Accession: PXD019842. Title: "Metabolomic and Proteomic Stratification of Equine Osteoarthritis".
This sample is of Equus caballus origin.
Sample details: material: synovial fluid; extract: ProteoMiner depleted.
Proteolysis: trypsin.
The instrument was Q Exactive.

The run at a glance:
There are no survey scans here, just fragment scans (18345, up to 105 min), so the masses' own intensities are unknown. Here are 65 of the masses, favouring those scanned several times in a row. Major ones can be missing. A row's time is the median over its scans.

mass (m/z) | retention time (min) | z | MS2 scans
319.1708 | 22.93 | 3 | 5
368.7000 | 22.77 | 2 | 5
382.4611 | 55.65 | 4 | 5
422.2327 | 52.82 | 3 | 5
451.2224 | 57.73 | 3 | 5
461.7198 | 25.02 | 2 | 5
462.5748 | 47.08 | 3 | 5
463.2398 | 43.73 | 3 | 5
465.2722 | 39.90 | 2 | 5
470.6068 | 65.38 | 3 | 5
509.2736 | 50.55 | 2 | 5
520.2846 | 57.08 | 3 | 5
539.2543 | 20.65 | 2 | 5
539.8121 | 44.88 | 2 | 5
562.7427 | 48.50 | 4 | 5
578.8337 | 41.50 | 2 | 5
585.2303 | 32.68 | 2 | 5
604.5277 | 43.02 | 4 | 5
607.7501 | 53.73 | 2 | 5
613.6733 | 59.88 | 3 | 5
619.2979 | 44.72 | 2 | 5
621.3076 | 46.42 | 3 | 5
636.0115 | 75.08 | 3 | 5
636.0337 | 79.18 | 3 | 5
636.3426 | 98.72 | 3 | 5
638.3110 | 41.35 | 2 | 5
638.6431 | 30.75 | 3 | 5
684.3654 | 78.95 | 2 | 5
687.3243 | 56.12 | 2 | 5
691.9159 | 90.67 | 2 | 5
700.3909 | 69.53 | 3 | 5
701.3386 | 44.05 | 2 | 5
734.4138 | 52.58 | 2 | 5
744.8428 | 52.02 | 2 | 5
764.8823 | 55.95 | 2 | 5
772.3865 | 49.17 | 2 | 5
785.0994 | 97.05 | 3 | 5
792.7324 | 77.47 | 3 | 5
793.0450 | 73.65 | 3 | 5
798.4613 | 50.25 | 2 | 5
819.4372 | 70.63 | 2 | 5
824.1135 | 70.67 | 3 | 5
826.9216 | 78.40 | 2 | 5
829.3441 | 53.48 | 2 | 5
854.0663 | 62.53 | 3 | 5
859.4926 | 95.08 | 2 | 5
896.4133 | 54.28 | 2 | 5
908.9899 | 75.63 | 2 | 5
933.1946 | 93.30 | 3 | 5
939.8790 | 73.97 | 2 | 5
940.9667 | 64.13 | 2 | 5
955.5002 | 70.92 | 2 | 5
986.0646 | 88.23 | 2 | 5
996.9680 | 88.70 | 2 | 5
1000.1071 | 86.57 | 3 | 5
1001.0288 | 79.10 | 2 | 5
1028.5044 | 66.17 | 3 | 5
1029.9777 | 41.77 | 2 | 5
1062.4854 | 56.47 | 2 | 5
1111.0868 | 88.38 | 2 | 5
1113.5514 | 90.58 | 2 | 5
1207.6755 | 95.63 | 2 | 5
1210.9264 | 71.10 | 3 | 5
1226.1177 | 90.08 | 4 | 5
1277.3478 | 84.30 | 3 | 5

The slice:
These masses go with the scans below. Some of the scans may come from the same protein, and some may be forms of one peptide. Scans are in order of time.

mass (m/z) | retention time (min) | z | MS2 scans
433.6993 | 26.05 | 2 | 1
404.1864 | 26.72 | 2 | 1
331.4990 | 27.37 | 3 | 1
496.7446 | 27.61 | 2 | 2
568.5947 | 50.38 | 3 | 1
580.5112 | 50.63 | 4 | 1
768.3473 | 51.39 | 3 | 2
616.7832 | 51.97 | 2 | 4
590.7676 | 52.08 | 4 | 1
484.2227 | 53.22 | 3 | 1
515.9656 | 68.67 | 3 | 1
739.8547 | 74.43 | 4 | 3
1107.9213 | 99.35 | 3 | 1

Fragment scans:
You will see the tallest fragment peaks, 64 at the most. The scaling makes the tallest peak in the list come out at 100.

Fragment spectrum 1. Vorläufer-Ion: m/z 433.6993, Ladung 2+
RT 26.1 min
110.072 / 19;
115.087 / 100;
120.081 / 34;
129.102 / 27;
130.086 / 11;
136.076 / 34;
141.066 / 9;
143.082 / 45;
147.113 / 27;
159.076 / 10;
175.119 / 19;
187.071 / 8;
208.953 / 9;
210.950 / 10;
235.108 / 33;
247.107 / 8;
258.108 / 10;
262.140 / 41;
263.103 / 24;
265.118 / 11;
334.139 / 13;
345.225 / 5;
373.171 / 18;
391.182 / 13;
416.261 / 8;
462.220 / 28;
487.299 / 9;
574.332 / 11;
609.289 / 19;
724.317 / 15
Likeliest peptide: AADFAEDK (high)
Protein: Albumin (ALB, P35747)
Fragment annotation: 115.09 a2, 120.08 imm(F), 129.10 y1-H2O, 130.09 y1-NH3, 143.08 b2, 147.11 y1, 159.08 AD-CO internal, 187.07 AD internal, 235.11 DF-CO internal, 258.11 b3, 262.14 y2, 263.10 DF internal, 334.14 ADF internal, 373.17 y3-H2O, 391.18 y3, 462.22 y4, 609.29 y5, 724.32 y6

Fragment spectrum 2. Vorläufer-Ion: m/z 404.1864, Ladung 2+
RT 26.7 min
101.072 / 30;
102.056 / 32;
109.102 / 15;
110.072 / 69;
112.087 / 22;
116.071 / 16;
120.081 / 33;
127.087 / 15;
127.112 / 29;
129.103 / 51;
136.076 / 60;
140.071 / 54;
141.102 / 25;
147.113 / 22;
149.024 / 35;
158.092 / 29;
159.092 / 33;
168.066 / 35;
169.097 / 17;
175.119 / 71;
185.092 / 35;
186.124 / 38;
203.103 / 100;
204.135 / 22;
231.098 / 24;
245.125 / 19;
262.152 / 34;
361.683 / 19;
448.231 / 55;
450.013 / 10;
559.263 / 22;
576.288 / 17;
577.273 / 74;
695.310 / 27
Likeliest peptide: unassigned

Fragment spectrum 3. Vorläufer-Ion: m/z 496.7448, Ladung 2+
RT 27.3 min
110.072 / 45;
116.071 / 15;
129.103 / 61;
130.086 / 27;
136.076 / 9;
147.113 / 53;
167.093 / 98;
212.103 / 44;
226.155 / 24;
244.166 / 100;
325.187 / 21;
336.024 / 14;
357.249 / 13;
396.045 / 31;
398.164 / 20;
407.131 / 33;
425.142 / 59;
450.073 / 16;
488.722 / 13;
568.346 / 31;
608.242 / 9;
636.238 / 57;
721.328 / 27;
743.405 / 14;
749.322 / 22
Likeliest peptide: DGHDGLPGPK (fairly high)
Protein: Adiponectin B (ADIB, A0A3B0ITF5)
Fragment annotation: 110.07 imm(H), 129.10 y1-H2O, 130.09 y1-NH3, 147.11 y1, 226.16 y2-H2O, 244.17 y2, 325.19 GLPG internal, 407.13 b4-H2O, 425.14 b4, 568.35 y6, 721.33 a8, 749.32 b8

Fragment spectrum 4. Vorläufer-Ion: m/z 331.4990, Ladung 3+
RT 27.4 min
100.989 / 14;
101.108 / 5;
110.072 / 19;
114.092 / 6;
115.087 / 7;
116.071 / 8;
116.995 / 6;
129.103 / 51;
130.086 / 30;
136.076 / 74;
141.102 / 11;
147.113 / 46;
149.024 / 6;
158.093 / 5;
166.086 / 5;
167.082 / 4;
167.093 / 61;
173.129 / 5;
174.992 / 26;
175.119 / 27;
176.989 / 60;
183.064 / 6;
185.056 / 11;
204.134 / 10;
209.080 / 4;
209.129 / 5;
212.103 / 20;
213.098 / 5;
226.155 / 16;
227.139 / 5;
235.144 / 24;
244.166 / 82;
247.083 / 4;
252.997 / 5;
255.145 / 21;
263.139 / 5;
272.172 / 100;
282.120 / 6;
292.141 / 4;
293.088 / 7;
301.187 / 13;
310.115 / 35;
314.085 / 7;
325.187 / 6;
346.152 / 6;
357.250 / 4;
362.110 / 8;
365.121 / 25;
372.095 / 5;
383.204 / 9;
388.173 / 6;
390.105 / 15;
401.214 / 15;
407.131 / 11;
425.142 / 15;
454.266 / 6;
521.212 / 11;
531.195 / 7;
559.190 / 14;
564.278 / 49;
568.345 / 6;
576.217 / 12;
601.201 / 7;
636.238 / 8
The same neutral mass as scan 3, at another charge and at about the same time. Shared peaks include that scan's b4, y1, y2 and y6.
Likeliest peptide: DGHDGLPGPK (high)
Protein: Adiponectin B (ADIB, A0A3B0ITF5)
Fragment annotation: 101.11 imm(K), 110.07 imm(H), 129.10 y1-H2O, 130.09 y1-NH3, 147.11 y1, 226.16 y2-H2O, 227.14 y2-NH3, 244.17 y2, 282.12 a3, 301.19 y3, 310.12 b3, 325.19 GLPG internal, 407.13 b4-H2O, 425.14 b4, 568.35 y6

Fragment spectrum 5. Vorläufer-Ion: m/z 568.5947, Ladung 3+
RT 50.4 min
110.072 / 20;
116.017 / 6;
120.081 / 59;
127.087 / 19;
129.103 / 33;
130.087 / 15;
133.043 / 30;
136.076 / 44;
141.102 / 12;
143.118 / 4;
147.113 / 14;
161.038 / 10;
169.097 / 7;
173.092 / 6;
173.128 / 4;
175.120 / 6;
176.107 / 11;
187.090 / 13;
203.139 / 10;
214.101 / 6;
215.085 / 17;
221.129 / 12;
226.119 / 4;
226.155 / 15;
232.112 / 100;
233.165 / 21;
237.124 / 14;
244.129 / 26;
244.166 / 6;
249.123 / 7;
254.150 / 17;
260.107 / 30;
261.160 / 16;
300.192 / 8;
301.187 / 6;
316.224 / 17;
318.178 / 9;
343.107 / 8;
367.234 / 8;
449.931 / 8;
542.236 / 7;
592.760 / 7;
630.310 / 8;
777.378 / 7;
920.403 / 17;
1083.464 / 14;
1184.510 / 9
Likeliest peptide: C[Carbamidomethyl]VLFTYGGC[Carbamidomethyl]RGN[Deamidated]GNK (fairly high)
Protein: Protein AMBP (AMBP, A0A5F5PEG5)
Fragment annotation: 120.08 imm(F), 129.10 y1-H2O, 130.09 y1-NH3, 133.04 a1, 136.08 imm(Y), 147.11 y1, 221.13 FT-CO internal, 232.11 a2, 233.17 LF-CO internal, 244.13 y2-NH3, 249.12 FT internal, 260.11 b2, 261.16 LF internal, 318.18 y3, 542.24 y10++, 592.76 y11++, 920.40 y9, 1083.46 y10, 1184.51 y11

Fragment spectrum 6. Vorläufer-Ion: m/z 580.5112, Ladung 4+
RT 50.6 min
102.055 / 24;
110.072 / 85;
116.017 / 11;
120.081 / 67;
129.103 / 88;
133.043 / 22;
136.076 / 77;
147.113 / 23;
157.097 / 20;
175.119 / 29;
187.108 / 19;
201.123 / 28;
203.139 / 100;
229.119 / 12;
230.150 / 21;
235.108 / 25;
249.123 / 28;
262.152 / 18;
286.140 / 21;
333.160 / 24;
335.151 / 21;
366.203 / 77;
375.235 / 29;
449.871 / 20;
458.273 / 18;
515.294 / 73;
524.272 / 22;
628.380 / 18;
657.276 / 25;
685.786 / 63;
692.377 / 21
Likeliest peptide: KEDSC[Carbamidomethyl]QLDHAEGPC[Carbamidomethyl]LGM[Oxidation]ISR (fairly high)
Protein: Protein AMBP (AMBP, A0A5F5PEG5)
Fragment annotation: 102.06 imm(E), 110.07 imm(H), 133.04 imm(C(cam)), 175.12 y1, 230.15 a2, 262.15 y2, 375.24 y3, 458.27 y4-CH4SO, 515.29 y5-CH4SO, 628.38 y6-CH4SO, 657.28 b11++, 685.79 b12++, 692.38 y6

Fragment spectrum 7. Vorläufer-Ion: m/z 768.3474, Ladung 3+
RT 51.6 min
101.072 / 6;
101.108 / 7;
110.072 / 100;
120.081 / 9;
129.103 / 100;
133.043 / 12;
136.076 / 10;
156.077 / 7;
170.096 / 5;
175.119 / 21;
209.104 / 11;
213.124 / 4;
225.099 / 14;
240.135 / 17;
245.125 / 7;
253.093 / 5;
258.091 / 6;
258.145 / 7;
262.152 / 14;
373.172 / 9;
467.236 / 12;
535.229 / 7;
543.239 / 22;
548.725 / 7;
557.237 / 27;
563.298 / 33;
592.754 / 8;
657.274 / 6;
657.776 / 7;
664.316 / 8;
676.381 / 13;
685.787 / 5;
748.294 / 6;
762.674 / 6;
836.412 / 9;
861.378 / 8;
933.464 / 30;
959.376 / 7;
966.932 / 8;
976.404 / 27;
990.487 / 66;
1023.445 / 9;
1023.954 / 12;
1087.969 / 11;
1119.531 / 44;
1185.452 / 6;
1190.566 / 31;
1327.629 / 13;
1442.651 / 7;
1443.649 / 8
Compared with scan 6, this peptide measures about 16.00 Da lighter. Shared peaks include scan 6's b11++, b12++, y1 and y2. Moved by the same mass: scan 6's y6 to 676.38.
Likeliest peptide: KEDSC[Carbamidomethyl]QLDHAEGPC[Carbamidomethyl]LGMISR (high)
Protein: Protein AMBP (AMBP, A0A5F5PEG5)
Fragment annotation: 101.07 imm(Q), 101.11 a1, 110.07 imm(H), 133.04 imm(C(cam)), 175.12 y1, 209.10 HA internal, 225.10 DH-CO internal, 240.14 b2-H2O, 245.13 y2-NH3, 253.09 DH internal, 258.09 PC[Carbamidomethyl] internal, 258.15 b2, 262.15 y2, 373.17 b3, 467.24 y8++, 548.73 b9-NH3++, 557.24 b9++, 563.30 y5, 592.75 b10++, 657.27 b11++, 657.78 b11++ 13C, 664.32 y12++, 676.38 y6, 685.79 b12++, 748.29 b6, 762.67 parent-NH3+++, 836.41 y7, 861.38 b7, 933.46 y8, 959.38 b8-NH3, 976.40 b8, 990.49 y9, 1023.45 y18++, 1023.95 y18++ 13C, 1087.97 y19++, 1119.53 y10, 1190.57 y11, 1327.63 y12, 1442.65 y13, 1443.65 y13 13C

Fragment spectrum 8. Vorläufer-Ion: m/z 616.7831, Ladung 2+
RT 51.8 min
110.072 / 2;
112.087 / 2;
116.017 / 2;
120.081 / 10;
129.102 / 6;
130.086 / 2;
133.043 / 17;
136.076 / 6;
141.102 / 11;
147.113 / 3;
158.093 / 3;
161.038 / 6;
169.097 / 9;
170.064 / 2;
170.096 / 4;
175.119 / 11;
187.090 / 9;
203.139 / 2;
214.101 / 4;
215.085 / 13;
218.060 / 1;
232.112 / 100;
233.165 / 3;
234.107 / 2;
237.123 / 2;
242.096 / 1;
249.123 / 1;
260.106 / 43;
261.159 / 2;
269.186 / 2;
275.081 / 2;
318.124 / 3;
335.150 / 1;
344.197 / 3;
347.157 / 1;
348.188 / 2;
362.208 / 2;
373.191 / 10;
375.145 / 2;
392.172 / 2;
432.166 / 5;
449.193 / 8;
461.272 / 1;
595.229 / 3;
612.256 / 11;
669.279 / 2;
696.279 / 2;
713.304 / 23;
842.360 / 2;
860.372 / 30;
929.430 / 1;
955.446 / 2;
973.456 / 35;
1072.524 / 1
Relative to scan 5, this peptide measures about 471.21 Da lighter. Shared peaks include that scan's b2. Shifted by that mass: scan 5's y9 to 449.19 (y4 here), y10 to 612.26 (y5 here), y11 to 713.30 (y6 here).
Likeliest peptide: C[Carbamidomethyl]VLFTYGGC[Carbamidomethyl]R (high)
Protein: Protein AMBP (AMBP, A0A5F5PEG5)
Fragment annotation: 112.09 imm(R-NH3), 120.08 imm(F), 133.04 a1, 136.08 imm(Y), 158.09 y1-NH3, 175.12 y1, 218.06 GC[Carbamidomethyl] internal, 232.11 a2, 233.17 LF-CO internal, 242.10 b2-H2O, 249.12 FT internal, 260.11 b2, 261.16 LF internal, 275.08 GGC[Carbamidomethyl] internal, 318.12 y2-NH3, 335.15 y2, 344.20 LFT-H2O internal, 362.21 LFT internal, 373.19 b3, 375.15 y3-NH3, 392.17 y3, 432.17 y4-NH3, 449.19 y4, 461.27 VLFT internal, 595.23 y5-NH3, 612.26 y5, 696.28 y6-NH3, 713.30 y6, 842.36 y7-H2O, 860.37 y7, 955.45 y8-H2O, 973.46 y8, 1072.52 y9

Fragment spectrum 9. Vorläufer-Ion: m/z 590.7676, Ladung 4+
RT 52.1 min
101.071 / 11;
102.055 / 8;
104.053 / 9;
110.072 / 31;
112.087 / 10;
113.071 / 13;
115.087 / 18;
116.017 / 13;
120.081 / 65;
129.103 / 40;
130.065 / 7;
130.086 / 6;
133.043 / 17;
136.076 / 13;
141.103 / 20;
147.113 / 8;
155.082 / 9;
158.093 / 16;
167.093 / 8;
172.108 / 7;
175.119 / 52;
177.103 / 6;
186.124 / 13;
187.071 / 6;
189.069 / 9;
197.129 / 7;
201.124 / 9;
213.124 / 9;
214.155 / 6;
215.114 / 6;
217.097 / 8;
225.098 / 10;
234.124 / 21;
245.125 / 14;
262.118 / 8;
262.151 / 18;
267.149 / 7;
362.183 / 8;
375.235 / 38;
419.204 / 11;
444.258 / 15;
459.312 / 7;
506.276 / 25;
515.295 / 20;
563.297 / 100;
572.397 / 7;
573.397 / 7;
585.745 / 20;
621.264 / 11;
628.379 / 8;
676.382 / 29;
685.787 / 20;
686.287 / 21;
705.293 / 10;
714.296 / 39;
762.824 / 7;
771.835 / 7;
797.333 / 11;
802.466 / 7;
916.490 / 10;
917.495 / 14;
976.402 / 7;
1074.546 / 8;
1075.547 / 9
Against scan 7, this peptide measures about 57.02 Da heavier. Recurring here: scan 7's b8, y1, y2, y5 and y6. Shifted by that mass, divided by the ion's charge: that scan's b9++ to 585.75, b10++ to 621.26, b11++ to 685.79, b12++ to 714.30.
Likeliest peptide: KEDSC[Carbamidomethyl]QLDH[Carbamidomethyl]AEGPC[Carbamidomethyl]LGMISR (low) / [Carbamidomethyl]-KEDSC[Carbamidomethyl]QLDHAEGPC[Carbamidomethyl]LGMISR (very low)
The site of the modification is ambiguous.
Protein: Protein AMBP (AMBP, A0A5F5PEG5), if the peptide is right
Fragment annotation (top candidate): 101.07 imm(Q), 102.06 imm(E), 104.05 imm(M), 110.07 imm(H), 112.09 imm(R-NH3), 133.04 imm(C(cam)), 155.08 GP internal, 158.09 y1-NH3, 175.12 y1, 187.07 EG internal, 189.07 GM internal, 201.12 IS internal, 245.13 y2-NH3, 262.15 y2, 375.24 y3, 506.28 y4, 563.30 y5, 585.75 b9++, 621.26 b10++, 676.38 y6, 685.79 b11++, 686.29 b11++ 13C, 705.29 b12-H2O++, 714.30 b12++, 762.82 b13++, 976.40 b8

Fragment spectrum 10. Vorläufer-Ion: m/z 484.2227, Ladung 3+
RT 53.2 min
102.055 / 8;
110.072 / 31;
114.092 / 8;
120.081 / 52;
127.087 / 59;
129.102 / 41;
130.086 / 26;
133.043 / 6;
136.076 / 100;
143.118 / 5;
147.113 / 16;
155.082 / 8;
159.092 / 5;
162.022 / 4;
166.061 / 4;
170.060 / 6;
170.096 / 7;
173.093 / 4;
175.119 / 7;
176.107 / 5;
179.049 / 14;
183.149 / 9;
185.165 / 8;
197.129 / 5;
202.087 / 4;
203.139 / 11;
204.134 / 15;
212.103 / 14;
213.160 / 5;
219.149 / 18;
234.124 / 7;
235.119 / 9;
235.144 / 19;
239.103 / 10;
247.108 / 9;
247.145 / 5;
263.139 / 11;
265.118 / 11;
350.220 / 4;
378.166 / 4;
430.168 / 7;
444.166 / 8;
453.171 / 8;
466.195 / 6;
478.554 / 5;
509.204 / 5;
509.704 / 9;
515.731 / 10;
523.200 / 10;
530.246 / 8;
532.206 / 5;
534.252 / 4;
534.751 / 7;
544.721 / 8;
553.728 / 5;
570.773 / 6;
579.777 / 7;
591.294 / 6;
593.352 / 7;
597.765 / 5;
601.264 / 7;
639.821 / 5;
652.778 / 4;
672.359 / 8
Likeliest peptide: unassigned

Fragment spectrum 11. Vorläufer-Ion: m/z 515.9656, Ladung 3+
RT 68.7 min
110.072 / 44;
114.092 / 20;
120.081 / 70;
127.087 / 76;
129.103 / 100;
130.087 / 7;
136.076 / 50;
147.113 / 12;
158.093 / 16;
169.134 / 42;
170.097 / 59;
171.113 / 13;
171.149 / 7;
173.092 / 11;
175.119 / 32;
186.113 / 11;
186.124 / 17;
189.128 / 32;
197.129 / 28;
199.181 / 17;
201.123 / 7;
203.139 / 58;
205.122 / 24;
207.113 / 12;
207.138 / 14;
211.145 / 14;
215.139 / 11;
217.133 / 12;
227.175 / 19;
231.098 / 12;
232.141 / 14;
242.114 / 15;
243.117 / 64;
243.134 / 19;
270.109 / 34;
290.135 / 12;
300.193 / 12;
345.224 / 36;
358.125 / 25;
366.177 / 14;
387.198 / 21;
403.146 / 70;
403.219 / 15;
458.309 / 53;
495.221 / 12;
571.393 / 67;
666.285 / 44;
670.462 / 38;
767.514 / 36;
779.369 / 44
Likeliest peptide: IDHEGNLPVLLLGR (high)
Protein: Serine protease HTRA1 (HTRA1, A0A9L0RVJ3)
Fragment annotation: 110.07 imm(H), 158.09 y1-NH3, 175.12 y1, 201.12 a2, 232.14 y2, 345.22 y3, 366.18 b3, 458.31 y4, 495.22 b4, 571.39 y5, 666.29 b6, 670.46 y6, 767.51 y7, 779.37 b7

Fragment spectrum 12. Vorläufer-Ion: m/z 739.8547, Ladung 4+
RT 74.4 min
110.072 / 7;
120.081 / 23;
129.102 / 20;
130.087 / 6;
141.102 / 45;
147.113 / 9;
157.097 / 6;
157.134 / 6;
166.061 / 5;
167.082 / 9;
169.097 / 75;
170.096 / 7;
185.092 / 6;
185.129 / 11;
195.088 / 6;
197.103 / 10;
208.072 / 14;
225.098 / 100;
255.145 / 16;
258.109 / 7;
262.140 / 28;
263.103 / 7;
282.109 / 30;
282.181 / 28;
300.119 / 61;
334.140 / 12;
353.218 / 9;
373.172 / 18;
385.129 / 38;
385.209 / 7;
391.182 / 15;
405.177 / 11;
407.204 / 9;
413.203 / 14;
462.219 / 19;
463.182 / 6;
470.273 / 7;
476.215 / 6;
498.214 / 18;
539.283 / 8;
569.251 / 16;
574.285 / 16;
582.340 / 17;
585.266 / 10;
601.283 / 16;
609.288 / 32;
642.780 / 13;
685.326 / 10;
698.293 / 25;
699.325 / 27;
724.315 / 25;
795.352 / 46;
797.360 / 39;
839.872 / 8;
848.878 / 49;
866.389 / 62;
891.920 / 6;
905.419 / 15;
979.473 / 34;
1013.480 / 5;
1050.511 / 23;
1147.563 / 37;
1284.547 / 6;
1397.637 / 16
Against scan 1, the neutral mass is about 2090.01 Da heavier. Recurring here: scan 1's y1, y2, y3, y4, y5 and y6.
Likeliest peptide: SHC[Carbamidomethyl]IAEVKEDDLPSDLPALAADFAEDK (high)
Protein: Albumin (ALB, P35747)
Fragment annotation: 110.07 imm(H), 120.08 imm(F), 129.10 y1-H2O, 130.09 y1-NH3, 141.10 PA-CO internal, 147.11 y1, 157.10 PS-CO internal, 157.13 IA-CO internal, 167.08 PS-H2O internal, 169.10 PA internal, 185.09 PS internal, 185.13 IA internal, 197.10 a2, 225.10 b2, 258.11 AAD internal, 262.14 y2, 263.10 DF internal, 282.11 PSD-H2O internal, 282.18 LPA internal, 300.12 PSD internal, 334.14 ADF internal, 353.22 PALA internal, 373.17 y3-H2O, 385.13 b3, 391.18 y3, 405.18 AADF internal, 413.20 DLPS internal, 462.22 y4, 463.18 DFAE internal, 498.21 b4, 539.28 PALAAD internal, 569.25 b5, 574.29 y11++, 585.27 b10++, 609.29 y5, 642.78 b11++, 698.29 b6, 699.33 b12++, 724.32 y6, 795.35 y7, 797.36 b7, 839.87 b15-H2O++, 848.88 b15++, 866.39 y8, 905.42 b16++, 979.47 y9, 1050.51 y10, 1147.56 y11, 1284.55 b11, 1397.64 b12

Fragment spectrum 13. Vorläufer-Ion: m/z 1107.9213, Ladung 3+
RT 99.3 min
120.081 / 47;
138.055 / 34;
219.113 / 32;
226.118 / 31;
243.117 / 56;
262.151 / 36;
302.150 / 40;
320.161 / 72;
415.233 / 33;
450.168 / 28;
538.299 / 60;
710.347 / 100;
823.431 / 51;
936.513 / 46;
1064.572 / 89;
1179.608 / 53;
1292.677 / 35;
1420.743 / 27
Likeliest peptide: AFTLLDPQASPLTTAFLNGALDGALLGDYLSR (fairly high)
Protein: Peptidoglycan recognition protein 2 (A0A3Q2HAH3)
Fragment annotation: 120.08 imm(F), 219.11 b2, 226.12 PQ internal, 262.15 y2, 302.15 b3-H2O, 320.16 b3, 415.23 b4-H2O, 538.30 y4, 710.35 y6, 823.43 y7, 936.51 y8, 1064.57 y10, 1179.61 y11, 1292.68 y12, 1420.74 y14

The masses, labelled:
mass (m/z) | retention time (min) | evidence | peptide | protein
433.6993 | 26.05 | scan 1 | AADFAEDK | ALB
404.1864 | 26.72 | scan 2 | not assigned | -
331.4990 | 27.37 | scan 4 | DGHDGLPGPK | ADIB
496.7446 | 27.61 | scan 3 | DGHDGLPGPK | ADIB
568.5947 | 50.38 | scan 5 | C[Carbamidomethyl]VLFTYGGC[Carbamidomethyl]RGN[Deamidated]GNK | AMBP
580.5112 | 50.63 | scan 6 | KEDSC[Carbamidomethyl]QLDHAEGPC[Carbamidomethyl]LGM[Oxidation]ISR | AMBP
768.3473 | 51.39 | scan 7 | KEDSC[Carbamidomethyl]QLDHAEGPC[Carbamidomethyl]LGMISR | AMBP
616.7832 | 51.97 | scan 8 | C[Carbamidomethyl]VLFTYGGC[Carbamidomethyl]R | AMBP
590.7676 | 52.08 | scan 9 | KEDSC[Carbamidomethyl]QLDH[Carbamidomethyl]AEGPC[Carbamidomethyl]LGMISR (uncertain) | AMBP, if the peptide is right
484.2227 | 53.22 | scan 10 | not assigned | -
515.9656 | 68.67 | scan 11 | IDHEGNLPVLLLGR | HTRA1
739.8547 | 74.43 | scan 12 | SHC[Carbamidomethyl]IAEVKEDDLPSDLPALAADFAEDK | ALB
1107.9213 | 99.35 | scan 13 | AFTLLDPQASPLTTAFLNGALDGALLGDYLSR | Peptidoglycan recognition protein 2 (A0A3Q2HAH3)

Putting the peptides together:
- Scans 1 and 12: 2 peptides of Albumin (ALB, P35747). These scans cover residues 310-336 of its 607 residues.
- Scans 5, 6, 7 and 8: 3 peptides of Protein AMBP (AMBP, A0A5F5PEG5). These scans cover residues 227-246 and 312-326 of its 352 residues. Scan 9 may belong here too.